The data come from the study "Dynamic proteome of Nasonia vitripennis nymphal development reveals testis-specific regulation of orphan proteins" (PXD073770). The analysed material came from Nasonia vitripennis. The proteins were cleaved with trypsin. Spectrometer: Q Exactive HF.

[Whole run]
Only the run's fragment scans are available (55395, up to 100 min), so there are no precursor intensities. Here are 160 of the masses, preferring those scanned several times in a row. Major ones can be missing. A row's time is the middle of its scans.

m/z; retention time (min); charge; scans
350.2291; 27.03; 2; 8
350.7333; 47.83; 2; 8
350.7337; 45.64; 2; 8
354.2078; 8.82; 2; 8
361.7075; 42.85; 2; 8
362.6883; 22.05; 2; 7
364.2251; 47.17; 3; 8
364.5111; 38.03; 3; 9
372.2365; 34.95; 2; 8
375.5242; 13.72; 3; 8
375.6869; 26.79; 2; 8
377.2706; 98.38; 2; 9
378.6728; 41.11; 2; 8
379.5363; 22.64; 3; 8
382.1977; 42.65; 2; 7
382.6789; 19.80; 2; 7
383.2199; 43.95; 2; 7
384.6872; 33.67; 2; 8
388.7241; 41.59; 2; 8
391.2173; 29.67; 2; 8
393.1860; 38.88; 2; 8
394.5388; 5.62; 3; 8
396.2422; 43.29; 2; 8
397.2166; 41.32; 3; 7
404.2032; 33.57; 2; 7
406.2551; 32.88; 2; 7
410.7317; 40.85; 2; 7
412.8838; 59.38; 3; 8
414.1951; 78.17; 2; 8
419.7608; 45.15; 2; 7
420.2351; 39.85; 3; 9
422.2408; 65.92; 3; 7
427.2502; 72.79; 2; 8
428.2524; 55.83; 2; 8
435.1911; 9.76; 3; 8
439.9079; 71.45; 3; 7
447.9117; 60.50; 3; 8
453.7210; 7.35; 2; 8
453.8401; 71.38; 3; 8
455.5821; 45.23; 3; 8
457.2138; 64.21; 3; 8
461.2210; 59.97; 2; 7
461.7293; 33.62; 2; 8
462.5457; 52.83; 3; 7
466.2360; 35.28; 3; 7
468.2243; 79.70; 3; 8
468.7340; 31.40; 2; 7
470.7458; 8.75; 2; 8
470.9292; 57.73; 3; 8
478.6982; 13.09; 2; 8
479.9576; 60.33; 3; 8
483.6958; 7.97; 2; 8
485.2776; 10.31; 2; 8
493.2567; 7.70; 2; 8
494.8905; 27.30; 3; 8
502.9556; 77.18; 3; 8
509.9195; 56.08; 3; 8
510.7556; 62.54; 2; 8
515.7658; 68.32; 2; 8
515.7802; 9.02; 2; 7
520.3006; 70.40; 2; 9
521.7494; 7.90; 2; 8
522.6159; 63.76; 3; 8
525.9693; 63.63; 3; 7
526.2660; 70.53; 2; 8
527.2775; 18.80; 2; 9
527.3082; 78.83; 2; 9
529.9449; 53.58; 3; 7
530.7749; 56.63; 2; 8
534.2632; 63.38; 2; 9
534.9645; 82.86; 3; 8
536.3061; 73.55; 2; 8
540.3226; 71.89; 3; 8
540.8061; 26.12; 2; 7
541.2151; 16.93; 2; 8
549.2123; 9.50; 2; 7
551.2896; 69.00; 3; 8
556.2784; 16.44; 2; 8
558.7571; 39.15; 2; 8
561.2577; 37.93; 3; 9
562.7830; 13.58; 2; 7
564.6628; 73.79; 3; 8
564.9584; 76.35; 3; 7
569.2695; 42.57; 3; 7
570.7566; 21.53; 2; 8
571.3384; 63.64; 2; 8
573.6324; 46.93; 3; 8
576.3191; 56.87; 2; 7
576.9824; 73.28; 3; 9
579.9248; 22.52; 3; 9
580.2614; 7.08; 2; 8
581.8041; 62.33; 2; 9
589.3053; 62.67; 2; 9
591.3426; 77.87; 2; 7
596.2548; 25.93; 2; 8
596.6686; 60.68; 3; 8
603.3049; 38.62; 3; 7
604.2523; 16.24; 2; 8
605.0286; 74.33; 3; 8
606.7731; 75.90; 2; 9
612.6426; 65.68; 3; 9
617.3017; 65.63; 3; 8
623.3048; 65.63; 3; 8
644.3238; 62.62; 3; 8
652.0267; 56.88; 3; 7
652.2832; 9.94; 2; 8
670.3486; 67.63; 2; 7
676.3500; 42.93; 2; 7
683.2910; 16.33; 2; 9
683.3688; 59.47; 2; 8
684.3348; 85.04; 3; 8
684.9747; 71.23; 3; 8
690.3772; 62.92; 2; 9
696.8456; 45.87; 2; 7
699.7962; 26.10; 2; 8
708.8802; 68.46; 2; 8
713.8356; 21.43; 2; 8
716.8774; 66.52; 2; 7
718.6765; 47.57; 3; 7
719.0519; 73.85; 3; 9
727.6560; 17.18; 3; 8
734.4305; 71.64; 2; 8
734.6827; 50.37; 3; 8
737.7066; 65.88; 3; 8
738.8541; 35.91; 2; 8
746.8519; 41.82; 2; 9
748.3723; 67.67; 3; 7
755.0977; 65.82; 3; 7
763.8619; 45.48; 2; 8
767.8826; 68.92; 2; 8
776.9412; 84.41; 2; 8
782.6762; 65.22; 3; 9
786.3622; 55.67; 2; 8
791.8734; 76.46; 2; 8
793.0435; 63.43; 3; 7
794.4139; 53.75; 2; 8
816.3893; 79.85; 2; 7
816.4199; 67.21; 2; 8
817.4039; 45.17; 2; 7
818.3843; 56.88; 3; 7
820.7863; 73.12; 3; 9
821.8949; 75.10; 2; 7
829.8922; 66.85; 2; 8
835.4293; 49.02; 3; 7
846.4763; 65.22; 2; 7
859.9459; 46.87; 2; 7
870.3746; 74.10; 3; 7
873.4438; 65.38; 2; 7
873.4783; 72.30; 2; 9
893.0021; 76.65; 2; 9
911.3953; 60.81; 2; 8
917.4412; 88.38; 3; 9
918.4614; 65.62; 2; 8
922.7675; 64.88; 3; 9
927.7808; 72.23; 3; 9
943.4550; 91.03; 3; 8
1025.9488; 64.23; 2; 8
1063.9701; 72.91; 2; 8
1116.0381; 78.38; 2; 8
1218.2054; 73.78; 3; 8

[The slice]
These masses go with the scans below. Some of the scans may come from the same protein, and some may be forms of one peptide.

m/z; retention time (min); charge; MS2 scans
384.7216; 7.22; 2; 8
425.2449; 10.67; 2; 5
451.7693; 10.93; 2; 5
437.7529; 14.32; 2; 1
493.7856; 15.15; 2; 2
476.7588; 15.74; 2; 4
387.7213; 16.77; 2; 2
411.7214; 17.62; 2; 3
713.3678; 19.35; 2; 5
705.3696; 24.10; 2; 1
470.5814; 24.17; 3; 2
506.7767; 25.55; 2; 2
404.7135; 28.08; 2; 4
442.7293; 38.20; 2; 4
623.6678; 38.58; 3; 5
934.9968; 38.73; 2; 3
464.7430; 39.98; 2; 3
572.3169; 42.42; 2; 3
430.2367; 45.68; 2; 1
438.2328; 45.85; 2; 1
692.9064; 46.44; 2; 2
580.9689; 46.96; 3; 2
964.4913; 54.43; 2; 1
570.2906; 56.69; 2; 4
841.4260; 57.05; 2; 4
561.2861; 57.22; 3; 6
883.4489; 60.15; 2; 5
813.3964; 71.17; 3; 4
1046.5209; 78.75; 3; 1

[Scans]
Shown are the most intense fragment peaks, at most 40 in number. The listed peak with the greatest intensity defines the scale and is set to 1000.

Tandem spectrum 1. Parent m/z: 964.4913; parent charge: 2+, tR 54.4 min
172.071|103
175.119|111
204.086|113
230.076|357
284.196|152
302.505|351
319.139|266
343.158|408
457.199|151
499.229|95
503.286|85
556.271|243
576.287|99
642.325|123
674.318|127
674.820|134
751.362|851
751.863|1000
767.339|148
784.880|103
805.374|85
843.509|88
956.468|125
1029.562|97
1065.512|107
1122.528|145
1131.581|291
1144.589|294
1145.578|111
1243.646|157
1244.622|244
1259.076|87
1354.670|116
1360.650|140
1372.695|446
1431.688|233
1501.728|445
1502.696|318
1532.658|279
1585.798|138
Peptide call: NDINVEVDADLNLNNKK
Posterior probability: 0.99
Peak assignments:
b2: 230.076
b3: 343.158
b4: 457.199
y4: 503.286
b5: 556.271
b7-NH3: 767.339
y14-NH3(2+): 784.880
y7: 843.509
y9: 1029.562
y10: 1144.589
y11: 1243.646
y12-H2O: 1354.670
y12: 1372.695
y14: 1585.798

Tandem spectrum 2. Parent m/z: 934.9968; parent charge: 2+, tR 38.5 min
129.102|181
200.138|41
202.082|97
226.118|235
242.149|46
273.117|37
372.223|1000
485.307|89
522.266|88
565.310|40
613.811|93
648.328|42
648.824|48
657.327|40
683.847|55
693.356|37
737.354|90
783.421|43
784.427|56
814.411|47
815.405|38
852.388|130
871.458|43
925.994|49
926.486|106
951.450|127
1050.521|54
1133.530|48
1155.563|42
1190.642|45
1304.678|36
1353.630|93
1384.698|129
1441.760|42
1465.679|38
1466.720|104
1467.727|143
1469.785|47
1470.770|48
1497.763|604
Peptide call: KLGEHNYELAASALPQK
Posterior probability: 0.99
Peak assignments:
y1-H2O: 129.102
PQ internal: 226.118
y3: 372.223
y4: 485.307
b5: 565.310
b11(2+): 613.811
b12-H2O(2+): 648.328
b12-NH3(2+): 648.824
b12(2+): 657.327
b13-H2O(2+): 683.847
y15(2+): 814.411
p-H2O(2+): 925.994
p-NH3(2+): 926.486
b10: 1155.563
y11: 1190.642
y12: 1304.678
b13: 1384.698
y13: 1441.760
b14: 1497.763

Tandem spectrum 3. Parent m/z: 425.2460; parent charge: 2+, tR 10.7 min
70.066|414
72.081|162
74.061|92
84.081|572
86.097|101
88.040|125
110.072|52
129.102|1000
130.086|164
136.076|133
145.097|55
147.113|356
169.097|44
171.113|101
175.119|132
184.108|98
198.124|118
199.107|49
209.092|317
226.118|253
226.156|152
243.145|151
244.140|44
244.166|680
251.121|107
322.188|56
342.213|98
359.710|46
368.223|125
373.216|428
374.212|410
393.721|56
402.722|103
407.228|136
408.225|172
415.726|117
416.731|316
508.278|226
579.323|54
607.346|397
Peptide call: NKVTYPK
Posterior probability: 0.99
Peak assignments:
imm(P): 70.066
imm(V): 72.081
imm(T): 74.061
imm(K-NH3): 84.081
y1-H2O: 129.102
y1-NH3: 130.086
imm(Y): 136.076
y1: 147.113
b2-NH3: 226.118
y2-H2O: 226.156
b2: 243.145
y2: 244.166
b3: 342.213
y6-NH3(2+): 359.710
y6(2+): 368.223
y3: 407.228
p-NH3(2+): 416.731
y4: 508.278
y5: 607.346

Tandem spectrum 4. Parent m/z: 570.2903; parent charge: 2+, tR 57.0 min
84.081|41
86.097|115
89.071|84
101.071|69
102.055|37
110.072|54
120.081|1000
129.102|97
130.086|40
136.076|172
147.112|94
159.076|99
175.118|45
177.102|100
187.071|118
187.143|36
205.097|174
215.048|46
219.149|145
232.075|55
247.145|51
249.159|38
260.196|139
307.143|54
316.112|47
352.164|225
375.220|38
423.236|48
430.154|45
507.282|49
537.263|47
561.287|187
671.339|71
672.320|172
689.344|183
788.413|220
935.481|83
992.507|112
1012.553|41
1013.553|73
Peptide call: FGFVQGEDLK
Posterior probability: 0.99
Peak assignments:
imm(K-NH3): 84.081
imm(L/I): 86.097
imm(Q): 101.071
imm(E): 102.055
imm(F): 120.081
y1-H2O: 129.102
y1-NH3: 130.086
y1: 147.112
GE-CO internal: 159.076
a2: 177.102
GE internal: 187.071
b2: 205.097
FV-CO internal: 219.149
FV internal: 247.145
y2: 260.196
b3: 352.164
y3: 375.220
QGED internal: 430.154
y5: 561.287
y6-H2O: 671.339
y6-NH3: 672.320
y6: 689.344
y7: 788.413
y8: 935.481
y9: 992.507

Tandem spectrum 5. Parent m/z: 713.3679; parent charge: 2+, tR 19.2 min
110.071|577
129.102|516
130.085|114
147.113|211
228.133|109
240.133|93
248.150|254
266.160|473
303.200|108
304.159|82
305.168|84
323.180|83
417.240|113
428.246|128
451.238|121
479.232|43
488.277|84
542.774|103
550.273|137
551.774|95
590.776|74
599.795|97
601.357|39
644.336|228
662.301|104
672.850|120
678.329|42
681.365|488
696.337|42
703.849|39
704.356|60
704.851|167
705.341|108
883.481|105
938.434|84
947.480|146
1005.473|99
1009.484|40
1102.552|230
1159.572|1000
Peptide call: LNNHAQM(+15.99)IANGVK
Posterior probability: 0.99
Peak assignments:
imm(H): 110.071
y1-H2O: 129.102
y1-NH3: 130.085
y1: 147.113
b2: 228.133
y3: 303.200
y4: 417.240
a4: 451.238
b4: 479.232
y5: 488.277
y10(2+): 542.774
b5: 550.273
b11(2+): 590.776
y11(2+): 599.795
y6: 601.357
b6: 678.329
p-CH4SO(2+): 681.365
p-H2O(2+): 704.356
p-NH3(2+): 704.851
b8: 938.434
y9: 947.480
b9: 1009.484

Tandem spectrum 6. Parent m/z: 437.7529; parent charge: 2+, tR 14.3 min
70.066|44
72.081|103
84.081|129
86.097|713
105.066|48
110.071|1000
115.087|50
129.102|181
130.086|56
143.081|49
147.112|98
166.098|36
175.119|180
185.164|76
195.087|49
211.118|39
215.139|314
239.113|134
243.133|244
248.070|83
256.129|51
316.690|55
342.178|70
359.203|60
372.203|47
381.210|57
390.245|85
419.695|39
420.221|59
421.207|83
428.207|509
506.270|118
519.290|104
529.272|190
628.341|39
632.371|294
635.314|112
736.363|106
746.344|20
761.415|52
Peptide call: IELESKR
Posterior probability: 0.95
Peak assignments:
imm(K-NH3): 84.081
imm(L/I): 86.097
y1: 175.119
a2: 215.139
b2: 243.133
y5(2+): 316.690
y6-H2O(2+): 372.203
y6(2+): 381.210
y3: 390.245
y4: 519.290
y5: 632.371
y6: 761.415
Probably mixed in: HTEFPSR (2+, m/z 437.21): b2 239.113, y3 359.203, y4 506.270, y5 635.314, y6 736.363

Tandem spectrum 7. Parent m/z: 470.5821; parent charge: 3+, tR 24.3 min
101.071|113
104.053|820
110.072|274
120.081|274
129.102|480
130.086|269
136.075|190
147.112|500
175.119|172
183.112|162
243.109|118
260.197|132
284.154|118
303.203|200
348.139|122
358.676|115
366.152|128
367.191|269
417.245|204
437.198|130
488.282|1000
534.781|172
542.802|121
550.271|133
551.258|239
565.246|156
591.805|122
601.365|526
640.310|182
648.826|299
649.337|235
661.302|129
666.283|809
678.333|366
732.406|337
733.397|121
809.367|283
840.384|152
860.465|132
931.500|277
Against scan 5, the neutral mass is about 16.00 Da lighter. Shared peaks include scan 5's b5, b6, y1, y3, y4, y5 and y6. Moved by the same mass, divided by the ion's charge: scan 5's y9 to 931.500, y10(2+) to 534.781, y11(2+) to 591.805.
Peptide call: LNNHAQMIANGVK
Posterior probability: 0.99
Peak assignments:
imm(Q): 101.071
imm(M): 104.053
imm(H): 110.072
y1-H2O: 129.102
y1-NH3: 130.086
y1: 147.112
ANG internal: 243.109
y3: 303.203
NNH internal: 366.152
y4: 417.245
y5: 488.282
y10(2+): 534.781
b5: 550.271
y11(2+): 591.805
y6: 601.365
y12-NH3(2+): 640.310
y12(2+): 648.826
b6-NH3: 661.302
b6: 678.333
y7: 732.406
b7: 809.367
y8: 860.465
y9: 931.500

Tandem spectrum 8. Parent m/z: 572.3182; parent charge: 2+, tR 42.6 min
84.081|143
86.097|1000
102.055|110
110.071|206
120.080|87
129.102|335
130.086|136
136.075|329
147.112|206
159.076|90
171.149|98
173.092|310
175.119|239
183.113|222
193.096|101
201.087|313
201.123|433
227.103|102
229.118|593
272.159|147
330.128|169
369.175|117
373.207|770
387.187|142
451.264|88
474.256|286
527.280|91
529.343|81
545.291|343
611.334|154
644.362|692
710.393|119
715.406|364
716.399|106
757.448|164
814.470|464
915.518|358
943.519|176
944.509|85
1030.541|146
Peptide call: LDTGLVATPEK
Posterior probability: 0.99
Peak assignments:
imm(K-NH3): 84.081
imm(L/I): 86.097
imm(E): 102.055
y1-H2O: 129.102
y1-NH3: 130.086
y1: 147.112
TG internal: 159.076
AT internal: 173.092
a2: 201.123
PE internal: 227.103
b2: 229.118
TGL internal: 272.159
b4-H2O: 369.175
y3: 373.207
b4: 387.187
y4: 474.256
y5-H2O: 527.280
y5: 545.291
y6: 644.362
y7: 757.448
y8: 814.470
y9: 915.518
y10: 1030.541

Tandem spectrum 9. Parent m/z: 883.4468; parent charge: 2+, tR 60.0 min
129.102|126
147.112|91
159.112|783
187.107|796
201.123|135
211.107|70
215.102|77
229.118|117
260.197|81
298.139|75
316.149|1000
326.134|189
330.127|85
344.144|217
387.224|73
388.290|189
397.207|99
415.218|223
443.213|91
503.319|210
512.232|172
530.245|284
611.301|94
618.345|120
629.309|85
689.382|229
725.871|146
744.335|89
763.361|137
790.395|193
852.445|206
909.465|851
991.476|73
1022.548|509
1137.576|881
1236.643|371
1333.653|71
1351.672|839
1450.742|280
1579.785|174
Peptide call: SVEVDVDLGYADDKLK
Posterior probability: 0.99
Peak assignments:
y1-H2O: 129.102
y1: 147.112
a2: 159.112
b2: 187.107
VE-CO internal: 201.123
VE-H2O internal: 211.107
VD internal: 215.102
VE internal: 229.118
y2: 260.197
b3-H2O: 298.139
b3: 316.149
EVD-H2O internal: 326.134
DVD internal: 330.127
EVD internal: 344.144
a4: 387.224
y3: 388.290
b4-H2O: 397.207
b4: 415.218
VEVD internal: 443.213
y4: 503.319
b5-H2O: 512.232
b5: 530.245
b6-H2O: 611.301
y5: 618.345
b6: 629.309
y6: 689.382
y13(2+): 725.871
b7: 744.335
y14(2+): 790.395
y7: 852.445
y8: 909.465
y9: 1022.548
y10: 1137.576
y11: 1236.643
y12-H2O: 1333.653
y12: 1351.672
y13: 1450.742
y14: 1579.785

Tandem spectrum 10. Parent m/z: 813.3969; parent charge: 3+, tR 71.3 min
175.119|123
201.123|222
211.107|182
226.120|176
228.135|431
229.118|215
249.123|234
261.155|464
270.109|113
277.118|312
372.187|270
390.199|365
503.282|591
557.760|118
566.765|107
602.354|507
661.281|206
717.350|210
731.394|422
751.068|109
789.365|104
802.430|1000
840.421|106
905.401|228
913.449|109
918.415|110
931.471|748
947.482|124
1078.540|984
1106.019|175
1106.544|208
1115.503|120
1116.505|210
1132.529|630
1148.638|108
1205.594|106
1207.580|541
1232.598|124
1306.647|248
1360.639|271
Peptide call: INTNKPGDYEVEFEAEVLENK
Posterior probability: 0.99
Peak assignments:
EV-CO internal: 201.123
b2-NH3: 211.107
b2: 228.135
EV internal: 229.118
EF-CO internal: 249.123
y2: 261.155
PGD internal: 270.109
EF internal: 277.118
y3-H2O: 372.187
y3: 390.199
y4: 503.282
b10-H2O(2+): 557.760
b10(2+): 566.765
y5: 602.354
PGDYEV internal: 661.281
y6: 731.394
y7: 802.430
b8: 840.421
y8: 931.471
y9: 1078.540
y19(2+): 1106.019
b10-NH3: 1115.503
b10: 1132.529
y10: 1207.580
y11: 1306.647
b12: 1360.639

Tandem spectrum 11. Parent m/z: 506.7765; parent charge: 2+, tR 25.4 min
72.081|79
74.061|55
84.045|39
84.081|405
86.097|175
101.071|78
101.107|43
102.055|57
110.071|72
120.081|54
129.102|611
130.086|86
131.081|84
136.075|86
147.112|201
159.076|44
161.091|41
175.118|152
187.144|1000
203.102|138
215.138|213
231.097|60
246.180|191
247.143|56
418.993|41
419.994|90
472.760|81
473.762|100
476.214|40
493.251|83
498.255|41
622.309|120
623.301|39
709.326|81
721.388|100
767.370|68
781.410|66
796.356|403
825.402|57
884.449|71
Peptide call: KYVFNDVK
Posterior probability: 0.99
Peak assignments:
imm(V): 72.081
imm(K-NH3): 84.081
a1: 101.107
imm(F): 120.081
y1-H2O: 129.102
y1-NH3: 130.086
imm(Y): 136.075
y1: 147.112
y2: 246.180
VFND internal: 476.214
y6: 721.388
b6: 767.370
y7: 884.449

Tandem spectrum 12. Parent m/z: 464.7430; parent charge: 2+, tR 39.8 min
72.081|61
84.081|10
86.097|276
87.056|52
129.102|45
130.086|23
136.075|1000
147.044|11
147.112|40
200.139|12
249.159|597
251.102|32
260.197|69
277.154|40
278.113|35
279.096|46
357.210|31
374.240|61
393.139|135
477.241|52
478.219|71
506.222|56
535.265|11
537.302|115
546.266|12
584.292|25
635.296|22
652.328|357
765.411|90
Peptide call: YIDYNLK
Posterior probability: 0.99
Peak assignments:
imm(K-NH3): 84.081
imm(L/I): 86.097
imm(N): 87.056
y1-H2O: 129.102
y1-NH3: 130.086
imm(Y): 136.075
y1: 147.112
a2: 249.159
DY-CO internal: 251.102
y2: 260.197
b2: 277.154
YN internal: 278.113
DY internal: 279.096
y3-NH3: 357.210
y3: 374.240
DYN internal: 393.139
IDYN internal: 506.222
y4: 537.302
y5-NH3: 635.296
y5: 652.328
y6: 765.411

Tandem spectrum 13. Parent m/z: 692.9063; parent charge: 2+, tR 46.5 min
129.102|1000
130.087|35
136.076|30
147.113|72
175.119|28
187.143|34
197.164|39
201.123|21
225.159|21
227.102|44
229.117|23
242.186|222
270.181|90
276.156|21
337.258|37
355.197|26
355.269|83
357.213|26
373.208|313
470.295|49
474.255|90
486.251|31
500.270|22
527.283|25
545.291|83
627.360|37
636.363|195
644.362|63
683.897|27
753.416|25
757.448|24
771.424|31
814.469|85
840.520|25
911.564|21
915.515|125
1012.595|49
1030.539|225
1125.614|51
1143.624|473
Relative to scan 8, this peptide measures about 241.18 Da heavier. The peaks in common include scan 8's y3, y4, y5, y6, y7, y8, y9 and y10. Moved by the same mass: scan 8's b2 to 470.295 (b4 here).
Peptide call: IKLDTGLVATPEK
Posterior probability: 0.99
Peak assignments:
y1-H2O: 129.102
y1-NH3: 130.087
y1: 147.113
LD-CO internal: 201.123
b2-NH3: 225.159
PE internal: 227.102
LD internal: 229.117
b2: 242.186
GLV internal: 270.181
y2: 276.156
b3-H2O: 337.258
y3-H2O: 355.197
b3: 355.269
KLD internal: 357.213
y3: 373.208
b4: 470.295
y4: 474.255
y5-H2O: 527.283
y5: 545.291
y12-H2O(2+): 627.360
y12(2+): 636.363
y6: 644.362
p-H2O(2+): 683.897
y7: 757.448
y8: 814.469
b8: 840.520
b9: 911.564
y9: 915.515
b10: 1012.595
y10: 1030.539
y11-H2O: 1125.614
y11: 1143.624

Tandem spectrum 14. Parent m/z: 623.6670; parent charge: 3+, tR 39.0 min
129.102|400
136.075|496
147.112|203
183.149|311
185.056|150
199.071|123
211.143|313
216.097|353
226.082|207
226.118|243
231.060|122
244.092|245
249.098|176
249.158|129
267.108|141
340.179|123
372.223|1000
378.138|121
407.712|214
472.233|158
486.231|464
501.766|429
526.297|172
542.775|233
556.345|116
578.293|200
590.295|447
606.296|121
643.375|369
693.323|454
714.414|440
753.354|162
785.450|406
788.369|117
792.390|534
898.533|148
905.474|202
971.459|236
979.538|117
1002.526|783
Peptide call: KLGEHNYELAASALPQK
Posterior probability: 0.99
Peak assignments:
y1-H2O: 129.102
imm(Y): 136.075
y1: 147.112
b6(2+): 340.179
y3: 372.223
b8(2+): 486.231
b9(2+): 542.775
y5: 556.345
b10(2+): 578.293
y6: 643.375
y7: 714.414
y8: 785.450
y9: 898.533
b8: 971.459

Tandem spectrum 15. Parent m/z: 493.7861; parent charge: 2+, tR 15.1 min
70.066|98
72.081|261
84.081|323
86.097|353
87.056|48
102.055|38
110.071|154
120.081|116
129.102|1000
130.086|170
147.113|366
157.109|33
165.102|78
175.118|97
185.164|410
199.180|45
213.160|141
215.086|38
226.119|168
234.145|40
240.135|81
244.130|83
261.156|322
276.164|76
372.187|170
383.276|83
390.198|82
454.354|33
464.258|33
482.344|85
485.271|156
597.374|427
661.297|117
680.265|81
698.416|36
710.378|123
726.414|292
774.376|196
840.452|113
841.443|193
Peptide call: RIIVDENK
Posterior probability: 0.99
Peak assignments:
imm(V): 72.081
imm(K-NH3): 84.081
imm(L/I): 86.097
imm(N): 87.056
imm(E): 102.055
y1-H2O: 129.102
y1-NH3: 130.086
y1: 147.113
IV-CO internal: 185.164
IV internal: 213.160
y2-NH3: 244.130
y2: 261.156
y3-H2O: 372.187
b3: 383.276
y3: 390.198
b4: 482.344
p-NH3(2+): 485.271
b5: 597.374
a6: 698.416
b6: 726.414
b7: 840.452

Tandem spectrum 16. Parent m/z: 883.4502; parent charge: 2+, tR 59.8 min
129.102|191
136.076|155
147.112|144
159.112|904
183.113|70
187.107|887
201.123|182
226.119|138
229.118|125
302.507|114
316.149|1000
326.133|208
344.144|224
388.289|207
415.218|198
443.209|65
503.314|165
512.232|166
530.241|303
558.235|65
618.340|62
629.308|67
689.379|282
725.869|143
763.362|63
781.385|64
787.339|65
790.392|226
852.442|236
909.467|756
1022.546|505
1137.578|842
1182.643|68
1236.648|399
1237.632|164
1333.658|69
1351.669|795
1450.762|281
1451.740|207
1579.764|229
Same precursor as scan 9 and at about the same time. The peaks in common include that scan's y8, y9, y10, y11, y12, y13(2+), y14 and y14(2+).
Peptide call: SVEVDVDLGYADDKLK
Posterior probability: 0.99
Peak assignments:
y1-H2O: 129.102
imm(Y): 136.076
y1: 147.112
a2: 159.112
b2: 187.107
VE-CO internal: 201.123
VE internal: 229.118
b3: 316.149
EVD-H2O internal: 326.133
EVD internal: 344.144
y3: 388.289
b4: 415.218
VEVD internal: 443.209
y4: 503.314
b5-H2O: 512.232
b5: 530.241
y5: 618.340
b6: 629.308
y6: 689.379
y13(2+): 725.869
y14-H2O(2+): 781.385
y14(2+): 790.392
y7: 852.442
y8: 909.467
y9: 1022.546
y10: 1137.578
y11: 1236.648
y12-H2O: 1333.658
y12: 1351.669
y14: 1579.764

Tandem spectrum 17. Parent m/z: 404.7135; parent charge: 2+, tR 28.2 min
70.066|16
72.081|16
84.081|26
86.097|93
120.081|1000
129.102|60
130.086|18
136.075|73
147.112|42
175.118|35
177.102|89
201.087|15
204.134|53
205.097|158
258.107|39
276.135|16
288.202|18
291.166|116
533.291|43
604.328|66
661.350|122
Peptide call: FGAELSGK
Posterior probability: 0.99
Peak assignments:
imm(K-NH3): 84.081
imm(L/I): 86.097
imm(F): 120.081
y1-H2O: 129.102
y1-NH3: 130.086
y1: 147.112
a2: 177.102
AE internal: 201.087
y2: 204.134
b2: 205.097
GAE internal: 258.107
b3: 276.135
y3: 291.166
y5: 533.291
y6: 604.328
y7: 661.350

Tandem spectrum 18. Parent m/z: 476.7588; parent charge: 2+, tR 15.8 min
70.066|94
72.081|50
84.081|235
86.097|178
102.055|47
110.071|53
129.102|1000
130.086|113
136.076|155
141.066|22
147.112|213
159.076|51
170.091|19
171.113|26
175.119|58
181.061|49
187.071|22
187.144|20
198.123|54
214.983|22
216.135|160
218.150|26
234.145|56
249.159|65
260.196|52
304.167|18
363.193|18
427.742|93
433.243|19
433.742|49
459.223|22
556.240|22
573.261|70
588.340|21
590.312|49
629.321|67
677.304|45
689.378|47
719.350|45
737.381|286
Peptide call: SKFENSLK
Posterior probability: 0.98
Peak assignments:
imm(K-NH3): 84.081
imm(L/I): 86.097
imm(E): 102.055
y1-H2O: 129.102
y1-NH3: 130.086
y1: 147.112
b2-H2O: 198.123
b2: 216.135
y2: 260.196
y7(2+): 433.243
y5: 590.312
y6: 737.381

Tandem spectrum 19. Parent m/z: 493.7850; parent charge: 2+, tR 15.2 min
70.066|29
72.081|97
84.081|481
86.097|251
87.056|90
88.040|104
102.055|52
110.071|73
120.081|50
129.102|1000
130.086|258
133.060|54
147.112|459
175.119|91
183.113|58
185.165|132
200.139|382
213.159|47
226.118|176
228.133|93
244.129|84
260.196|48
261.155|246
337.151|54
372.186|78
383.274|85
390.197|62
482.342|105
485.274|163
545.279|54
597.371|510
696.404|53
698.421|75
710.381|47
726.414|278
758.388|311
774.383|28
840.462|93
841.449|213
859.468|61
Same precursor as scan 15 and at about the same time. The peaks in common include scan 15's b3, b4, b5, b6, b7, y1, y2 and y3.
Peptide call: RIIVDENK
Posterior probability: 0.99
Peak assignments:
imm(V): 72.081
imm(K-NH3): 84.081
imm(L/I): 86.097
imm(N): 87.056
imm(D): 88.040
imm(E): 102.055
y1-H2O: 129.102
y1-NH3: 130.086
y1: 147.112
IV-CO internal: 185.165
IV internal: 213.159
y2-NH3: 244.129
y2: 261.155
y3-H2O: 372.186
b3: 383.274
y3: 390.197
b4: 482.342
p-NH3(2+): 485.274
b5: 597.371
a6: 698.421
b6: 726.414
b7: 840.462

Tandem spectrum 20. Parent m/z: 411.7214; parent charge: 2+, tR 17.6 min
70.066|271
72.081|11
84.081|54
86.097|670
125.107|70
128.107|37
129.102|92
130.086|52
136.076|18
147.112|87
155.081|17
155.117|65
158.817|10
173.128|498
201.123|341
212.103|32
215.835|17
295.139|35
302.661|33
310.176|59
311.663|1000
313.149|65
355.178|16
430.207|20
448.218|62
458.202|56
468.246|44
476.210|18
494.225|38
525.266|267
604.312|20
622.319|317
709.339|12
Peptide call: LSPGGTYK
Posterior probability: 0.99
Peak assignments:
imm(P): 70.066
imm(K-NH3): 84.081
imm(L/I): 86.097
y1-H2O: 129.102
y1-NH3: 130.086
imm(Y): 136.076
y1: 147.112
PG internal: 155.081
a2: 173.128
b2: 201.123
PGG internal: 212.103
y6-H2O(2+): 302.661
y2: 310.176
y6(2+): 311.663
PGGT internal: 313.149
y7(2+): 355.178
y4: 468.246
PGGTY internal: 476.210
y5: 525.266
y6-H2O: 604.312
y6: 622.319

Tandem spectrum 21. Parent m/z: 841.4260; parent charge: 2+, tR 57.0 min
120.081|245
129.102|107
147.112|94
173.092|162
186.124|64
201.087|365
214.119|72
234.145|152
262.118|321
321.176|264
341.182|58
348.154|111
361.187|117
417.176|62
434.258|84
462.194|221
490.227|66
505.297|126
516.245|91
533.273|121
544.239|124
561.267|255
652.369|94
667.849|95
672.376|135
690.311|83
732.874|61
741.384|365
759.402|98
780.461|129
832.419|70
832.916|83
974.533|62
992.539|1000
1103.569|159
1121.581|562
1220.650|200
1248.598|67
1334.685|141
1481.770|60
Peptide call: AEFNVEPDKFALSSK
Posterior probability: 0.99
Peak assignments:
imm(F): 120.081
y1-H2O: 129.102
y1: 147.112
a2: 173.092
NV-CO internal: 186.124
b2: 201.087
NV internal: 214.119
y2: 234.145
FN internal: 262.118
y3: 321.176
PDK internal: 341.182
b3: 348.154
FNV internal: 361.187
y4: 434.258
b4: 462.194
EFNV internal: 490.227
y5: 505.297
a5: 533.273
b5-NH3: 544.239
b5: 561.267
y6: 652.369
y12(2+): 667.849
b6: 690.311
y13-NH3(2+): 732.874
y13(2+): 741.384
y7: 780.461
p-H2O(2+): 832.419
p-NH3(2+): 832.916
y9-H2O: 974.533
y9: 992.539
y10-H2O: 1103.569
y10: 1121.581
y11: 1220.650
b11: 1248.598
y12: 1334.685
y13: 1481.770

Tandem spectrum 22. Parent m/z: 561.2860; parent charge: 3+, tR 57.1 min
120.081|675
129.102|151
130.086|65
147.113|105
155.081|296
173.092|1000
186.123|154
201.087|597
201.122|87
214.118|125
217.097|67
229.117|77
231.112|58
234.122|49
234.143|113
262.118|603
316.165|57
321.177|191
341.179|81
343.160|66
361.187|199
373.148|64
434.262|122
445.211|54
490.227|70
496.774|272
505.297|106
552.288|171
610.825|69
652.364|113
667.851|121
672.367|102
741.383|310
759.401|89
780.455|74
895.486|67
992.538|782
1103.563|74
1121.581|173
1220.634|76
The same neutral mass as scan 21, at another charge and at about the same time. Recurring here: scan 21's y4, y5, y6, y7, y9, y10, y12(2+) and y13(2+).
Peptide call: AEFNVEPDKFALSSK
Posterior probability: 0.99
Peak assignments:
imm(F): 120.081
y1-H2O: 129.102
y1-NH3: 130.086
y1: 147.113
a2: 173.092
NV-CO internal: 186.123
b2: 201.087
LS internal: 201.122
NV internal: 214.118
VE internal: 229.117
FN-CO internal: 234.122
y2: 234.143
FN internal: 262.118
y3: 321.177
PDK internal: 341.179
NVE internal: 343.160
FNV internal: 361.187
y4: 434.262
EFNV internal: 490.227
y9(2+): 496.774
y5: 505.297
y10-H2O(2+): 552.288
y11(2+): 610.825
y6: 652.364
y12(2+): 667.851
PDKFAL internal: 672.367
y13(2+): 741.383
y7: 780.455
y8: 895.486
y9: 992.538
y10-H2O: 1103.563
y10: 1121.581

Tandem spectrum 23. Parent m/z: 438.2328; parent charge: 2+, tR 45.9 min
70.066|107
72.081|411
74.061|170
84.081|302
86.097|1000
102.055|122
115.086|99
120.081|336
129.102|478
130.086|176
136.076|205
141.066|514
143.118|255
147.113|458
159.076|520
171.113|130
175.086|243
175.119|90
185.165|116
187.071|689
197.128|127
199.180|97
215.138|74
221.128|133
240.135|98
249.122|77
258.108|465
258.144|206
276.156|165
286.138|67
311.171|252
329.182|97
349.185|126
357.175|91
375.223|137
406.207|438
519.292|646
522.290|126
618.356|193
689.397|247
Peptide call: ADAVIGW(+15.99)K
Posterior probability: 0.90
Peak assignments:
imm(V): 72.081
imm(K-NH3): 84.081
imm(L/I): 86.097
y1-H2O: 129.102
y1-NH3: 130.086
AV-CO internal: 143.118
y1: 147.113
a2: 159.076
AV internal: 171.113
b2: 187.071
b3: 258.108
DAV internal: 286.138
a4: 329.182
y2: 349.185
b4: 357.175
y3: 406.207
y4: 519.292
y5: 618.356
y6: 689.397

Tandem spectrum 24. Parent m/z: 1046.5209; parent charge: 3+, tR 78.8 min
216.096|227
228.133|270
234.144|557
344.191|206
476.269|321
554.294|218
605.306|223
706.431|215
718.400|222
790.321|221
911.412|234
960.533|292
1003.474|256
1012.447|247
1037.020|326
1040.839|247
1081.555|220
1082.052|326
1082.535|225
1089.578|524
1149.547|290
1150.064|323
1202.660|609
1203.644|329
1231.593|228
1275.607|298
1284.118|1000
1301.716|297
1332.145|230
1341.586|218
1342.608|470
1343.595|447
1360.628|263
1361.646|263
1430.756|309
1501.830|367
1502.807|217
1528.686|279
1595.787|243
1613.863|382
Compared with scan 10, the neutral mass is about 699.37 Da heavier. Recurring here: that scan's b2 and b12. Shifted by that mass: scan 10's y2 to 960.533 (y8 here), y3 to 1089.578 (y9 here), y4 to 1202.660 (y10 here), y5 to 1301.716 (y11 here), y6 to 1430.756 (y12 here).
Peptide call: INTNKPGDYEVEFEAEVLENKIELESK
Posterior probability: 0.99
Peak assignments:
NT internal: 216.096
b2: 228.133
y2: 234.144
TNK internal: 344.191
y4: 476.269
b5-NH3: 554.294
y5: 605.306
y6: 718.400
y8: 960.533
b9: 1003.474
p-NH3(3+): 1040.839
y9: 1089.578
y10: 1202.660
b11: 1231.593
y22-NH3(2+): 1275.607
y22(2+): 1284.118
y11: 1301.716
b12-H2O: 1342.608
b12-NH3: 1343.595
b12: 1360.628
y12: 1430.756
y13: 1501.830

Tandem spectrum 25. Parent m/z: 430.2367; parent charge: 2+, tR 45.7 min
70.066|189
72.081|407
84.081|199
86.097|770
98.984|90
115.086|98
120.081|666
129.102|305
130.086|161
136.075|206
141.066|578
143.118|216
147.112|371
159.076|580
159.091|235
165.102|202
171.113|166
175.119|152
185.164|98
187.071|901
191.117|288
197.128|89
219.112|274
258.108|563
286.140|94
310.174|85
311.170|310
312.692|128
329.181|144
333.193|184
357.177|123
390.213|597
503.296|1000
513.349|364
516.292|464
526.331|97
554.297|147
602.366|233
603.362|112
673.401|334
Against scan 23, this peptide measures about 15.99 Da lighter. Shared peaks include scan 23's b2, b3, b4 and y1. Moved by the same mass: that scan's y2 to 333.193, y3 to 390.213, y4 to 503.296, y5 to 602.366, y6 to 673.401.
Peptide call: ADAVIGWK
Posterior probability: 0.99
Peak assignments:
imm(V): 72.081
imm(K-NH3): 84.081
imm(L/I): 86.097
y1-H2O: 129.102
y1-NH3: 130.086
AV-CO internal: 143.118
y1: 147.112
a2: 159.076
imm(W): 159.091
AV internal: 171.113
b2: 187.071
b3: 258.108
DAV internal: 286.140
a4: 329.181
y2: 333.193
b4: 357.177
y3: 390.213
y4: 503.296
y5: 602.366
y6: 673.401

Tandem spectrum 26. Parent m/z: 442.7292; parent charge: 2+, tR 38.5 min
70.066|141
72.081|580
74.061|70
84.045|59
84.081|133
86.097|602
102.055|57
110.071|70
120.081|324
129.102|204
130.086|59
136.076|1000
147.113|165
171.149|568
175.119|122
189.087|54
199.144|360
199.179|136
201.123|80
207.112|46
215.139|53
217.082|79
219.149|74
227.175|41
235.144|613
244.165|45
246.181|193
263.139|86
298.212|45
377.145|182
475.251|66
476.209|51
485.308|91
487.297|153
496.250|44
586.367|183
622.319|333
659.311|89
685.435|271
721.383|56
Compared with scan 11, the neutral mass is about 128.09 Da lighter. Recurring here: scan 11's y1, y2 and y6.
Peptide call: YVFNDVK
Posterior probability: 0.99
Peak assignments:
imm(V): 72.081
imm(K-NH3): 84.081
imm(F): 120.081
y1-H2O: 129.102
y1-NH3: 130.086
imm(Y): 136.076
y1: 147.113
a2: 235.144
y2: 246.181
b2: 263.139
FND internal: 377.145
y4: 475.251
y5: 622.319
y6: 721.383
Probably mixed in: VVVVQAIR (2+, m/z 442.29): y1 175.119, b2 199.144, b3 298.212, y4 487.297, y5 586.367, y6 685.435

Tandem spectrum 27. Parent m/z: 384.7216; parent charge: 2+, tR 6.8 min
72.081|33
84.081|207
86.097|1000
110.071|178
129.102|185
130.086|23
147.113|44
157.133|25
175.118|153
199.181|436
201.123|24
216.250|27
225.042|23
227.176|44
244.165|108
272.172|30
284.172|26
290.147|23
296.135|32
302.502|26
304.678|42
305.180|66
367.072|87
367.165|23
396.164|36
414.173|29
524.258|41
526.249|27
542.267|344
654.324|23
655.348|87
Peptide call: LLSNGHK
Posterior probability: 0.98
Peak assignments:
imm(K-NH3): 84.081
imm(L/I): 86.097
imm(H): 110.071
y1-H2O: 129.102
y1-NH3: 130.086
y1: 147.113
a2: 199.181
LS internal: 201.123
b2: 227.176
y2: 284.172
SNGH internal: 396.164
y5-H2O: 524.258
y5: 542.267
y6: 655.348

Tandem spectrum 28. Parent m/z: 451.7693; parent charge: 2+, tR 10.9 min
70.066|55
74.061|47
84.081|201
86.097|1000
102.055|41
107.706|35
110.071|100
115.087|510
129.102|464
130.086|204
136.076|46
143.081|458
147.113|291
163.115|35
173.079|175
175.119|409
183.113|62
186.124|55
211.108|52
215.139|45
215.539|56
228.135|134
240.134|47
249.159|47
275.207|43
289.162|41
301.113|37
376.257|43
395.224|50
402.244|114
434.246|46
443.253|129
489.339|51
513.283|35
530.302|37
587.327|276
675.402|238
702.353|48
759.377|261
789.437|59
Peptide call: LNGELTKK
Posterior probability: 0.99
Peak assignments:
imm(T): 74.061
imm(K-NH3): 84.081
imm(L/I): 86.097
imm(E): 102.055
y1-H2O: 129.102
y1-NH3: 130.086
y1: 147.113
b2-NH3: 211.108
b2: 228.135
y2: 275.207
NGE internal: 301.113
y3: 376.257
y7(2+): 395.224
p-NH3(2+): 443.253
y4: 489.339
y6: 675.402
y7: 789.437

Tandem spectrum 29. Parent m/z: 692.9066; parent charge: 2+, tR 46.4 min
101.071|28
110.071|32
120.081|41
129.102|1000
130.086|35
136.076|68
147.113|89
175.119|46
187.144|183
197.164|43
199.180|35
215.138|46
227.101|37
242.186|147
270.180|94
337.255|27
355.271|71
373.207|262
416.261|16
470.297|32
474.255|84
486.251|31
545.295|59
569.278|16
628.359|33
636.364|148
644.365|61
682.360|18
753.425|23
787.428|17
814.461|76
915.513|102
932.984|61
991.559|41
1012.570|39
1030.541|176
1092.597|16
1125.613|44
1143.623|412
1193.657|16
The same precursor as scan 13 and at about the same time. Recurring here: that scan's y4, y5, y6, y8, y9, y10, y11 and y12(2+).
Peptide call: IKLDTGLVATPEK
Posterior probability: 0.99
Peak assignments:
y1-H2O: 129.102
y1-NH3: 130.086
y1: 147.113
PE internal: 227.101
b2: 242.186
GLV internal: 270.180
b3: 355.271
y3: 373.207
b4: 470.297
y4: 474.255
y5: 545.295
y12(2+): 636.364
y6: 644.365
y8: 814.461
y9: 915.513
y10: 1030.541
y11-H2O: 1125.613
y11: 1143.623

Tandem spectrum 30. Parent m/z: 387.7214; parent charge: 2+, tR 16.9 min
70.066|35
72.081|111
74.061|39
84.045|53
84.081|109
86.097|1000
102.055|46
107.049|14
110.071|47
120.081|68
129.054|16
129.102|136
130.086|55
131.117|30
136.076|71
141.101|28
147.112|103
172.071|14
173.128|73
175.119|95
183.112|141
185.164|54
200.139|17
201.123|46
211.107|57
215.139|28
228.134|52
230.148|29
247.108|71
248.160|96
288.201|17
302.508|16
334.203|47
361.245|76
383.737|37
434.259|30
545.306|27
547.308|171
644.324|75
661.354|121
Compared with scan 28, the neutral mass is about 128.10 Da lighter. Shared peaks include that scan's b2 and y1. Moved by the same mass: scan 28's y3 to 248.160 (y2 here), y4 to 361.245 (y3 here), y6 to 547.308 (y5 here), y7 to 661.354 (y6 here).
Peptide call: LNGELTK
Posterior probability: 0.99
Peak assignments:
imm(T): 74.061
imm(E-H2O): 84.045
imm(K-NH3): 84.081
imm(L/I): 86.097
imm(E): 102.055
y1-H2O: 129.102
y1-NH3: 130.086
y1: 147.112
NG internal: 172.071
a2: 200.139
b2-NH3: 211.107
LT internal: 215.139
b2: 228.134
y2-H2O: 230.148
y2: 248.160
y3: 361.245
y5: 547.308
y6-NH3: 644.324
y6: 661.354

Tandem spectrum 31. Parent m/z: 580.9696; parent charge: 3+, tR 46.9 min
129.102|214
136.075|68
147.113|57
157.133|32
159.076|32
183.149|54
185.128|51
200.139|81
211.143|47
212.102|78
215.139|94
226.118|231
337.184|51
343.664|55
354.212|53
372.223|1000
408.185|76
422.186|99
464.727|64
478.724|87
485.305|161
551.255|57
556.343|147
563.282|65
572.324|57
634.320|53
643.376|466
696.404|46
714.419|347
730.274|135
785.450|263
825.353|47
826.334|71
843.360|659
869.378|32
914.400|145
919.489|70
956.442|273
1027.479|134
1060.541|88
Against scan 2, the neutral mass is about 128.09 Da lighter. Recurring here: scan 2's y3 and y4. Moved by the same mass: that scan's b10 to 1027.479 (b9 here).
Peptide call: LGEHNYELAASALPQK
Posterior probability: 0.99
Peak assignments:
y1-H2O: 129.102
imm(Y): 136.075
y1: 147.113
LA-CO internal: 157.133
AS internal: 159.076
LP-CO internal: 183.149
LA internal: 185.128
LP internal: 211.143
PQ internal: 226.118
y3-H2O: 354.212
y3: 372.223
b7(2+): 422.186
b8(2+): 478.724
y4: 485.305
b5: 551.255
y5: 556.343
y6: 643.376
y7-H2O: 696.404
y7: 714.419
y8: 785.450
b7-H2O: 825.353
b7-NH3: 826.334
b7: 843.360
b8: 956.442
b9: 1027.479

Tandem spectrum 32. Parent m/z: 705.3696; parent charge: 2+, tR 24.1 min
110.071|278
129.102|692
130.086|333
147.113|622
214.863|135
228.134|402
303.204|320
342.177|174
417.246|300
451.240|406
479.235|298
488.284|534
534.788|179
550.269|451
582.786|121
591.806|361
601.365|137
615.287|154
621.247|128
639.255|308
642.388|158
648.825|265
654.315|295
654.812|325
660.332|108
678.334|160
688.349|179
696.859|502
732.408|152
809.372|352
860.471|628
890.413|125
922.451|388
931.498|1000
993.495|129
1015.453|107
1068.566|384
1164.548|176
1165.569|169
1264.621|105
Same neutral mass as scan 7, in a different charge state and at about the same time. Shared peaks include that scan's y5, y6, y7, y8, y9, y10(2+), y11(2+) and y12(2+).
Peptide call: LNNHAQMIANGVK
Posterior probability: 0.99
Peak assignments:
imm(H): 110.071
y1-H2O: 129.102
y1-NH3: 130.086
y1: 147.113
b2: 228.134
y3: 303.204
b3: 342.177
y4: 417.246
a4: 451.240
b4: 479.235
y5: 488.284
y10(2+): 534.788
b5: 550.269
b11(2+): 582.786
y11(2+): 591.806
y6: 601.365
y12(2+): 648.825
b6-H2O: 660.332
b6: 678.334
p-NH3(2+): 696.859
y7: 732.408
b7: 809.372
y8: 860.471
b8: 922.451
y9: 931.498
b9: 993.495
y10: 1068.566
b11: 1164.548
y11-NH3: 1165.569

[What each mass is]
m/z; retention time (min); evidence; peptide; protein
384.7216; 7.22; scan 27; LLSNGHK; Apolipophorins (A0A7M7G5E8)
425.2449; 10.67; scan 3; NKVTYPK; Apolipophorins (A0A7M7G5E8)
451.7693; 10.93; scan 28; LNGELTKK; Apolipophorins (A0A7M7G5E8)
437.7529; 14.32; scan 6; IELESKR; Apolipophorins (A0A7M7G5E8)
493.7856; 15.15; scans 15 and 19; RIIVDENK; Apolipophorins (A0A7M7G5E8)
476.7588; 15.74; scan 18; SKFENSLK; Apolipophorins (A0A7M7G5E8)
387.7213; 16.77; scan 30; LNGELTK; Apolipophorins (A0A7M7G5E8)
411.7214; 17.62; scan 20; LSPGGTYK; Apolipophorins (A0A7M7G5E8)
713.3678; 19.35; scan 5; LNNHAQM(+15.99)IANGVK; Apolipophorins (A0A7M7G5E8)
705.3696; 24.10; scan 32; LNNHAQMIANGVK; Apolipophorins (A0A7M7G5E8)
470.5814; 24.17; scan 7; LNNHAQMIANGVK; Apolipophorins (A0A7M7G5E8)
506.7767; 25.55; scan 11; KYVFNDVK; Apolipophorins (A0A7M7G5E8)
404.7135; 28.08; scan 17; FGAELSGK; Apolipophorins (A0A7M7G5E8)
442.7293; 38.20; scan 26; YVFNDVK; Apolipophorins (A0A7M7G5E8)
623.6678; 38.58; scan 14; KLGEHNYELAASALPQK; Apolipophorins (A0A7M7G5E8)
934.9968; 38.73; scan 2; KLGEHNYELAASALPQK; Apolipophorins (A0A7M7G5E8)
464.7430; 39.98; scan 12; YIDYNLK; Apolipophorins (A0A7M7G5E8)
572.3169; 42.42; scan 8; LDTGLVATPEK; Apolipophorins (A0A7M7G5E8)
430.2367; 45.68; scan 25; ADAVIGWK; Apolipophorins (A0A7M7G5E8)
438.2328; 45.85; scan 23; ADAVIGW(+15.99)K; Apolipophorins (A0A7M7G5E8)
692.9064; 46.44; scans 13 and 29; IKLDTGLVATPEK; Apolipophorins (A0A7M7G5E8)
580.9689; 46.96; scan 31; LGEHNYELAASALPQK; Apolipophorins (A0A7M7G5E8)
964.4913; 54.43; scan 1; NDINVEVDADLNLNNKK; Apolipophorins (A0A7M7G5E8)
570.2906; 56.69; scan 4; FGFVQGEDLK; Apolipophorins (A0A7M7G5E8)
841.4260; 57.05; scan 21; AEFNVEPDKFALSSK; Apolipophorins (A0A7M7G5E8)
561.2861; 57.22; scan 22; AEFNVEPDKFALSSK; Apolipophorins (A0A7M7G5E8)
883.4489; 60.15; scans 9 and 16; SVEVDVDLGYADDKLK; Apolipophorins (A0A7M7G5E8)
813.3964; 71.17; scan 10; INTNKPGDYEVEFEAEVLENK; Apolipophorins (A0A7M7G5E8)
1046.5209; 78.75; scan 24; INTNKPGDYEVEFEAEVLENKIELESK; Apolipophorins (A0A7M7G5E8)

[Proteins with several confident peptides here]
- Scans 1, 2, 3, 4, 5, 6, 7, 8, 9, 10, 11, 12, 13, 14, 15, 16, 17, 18, 19, 20, 21, 22, 23, 24, 25, 26, 27, 28, 29, 30, 31 and 32: 24 peptides of Apolipophorins (100120378, A0A7M7G5E8). These scans cover residues 1138-1152, 1166-1181, 1188-1204, 1227-1236, 1248-1269, 1276-1283, 1298-1364 and 1368-1417 of its 3385 residues.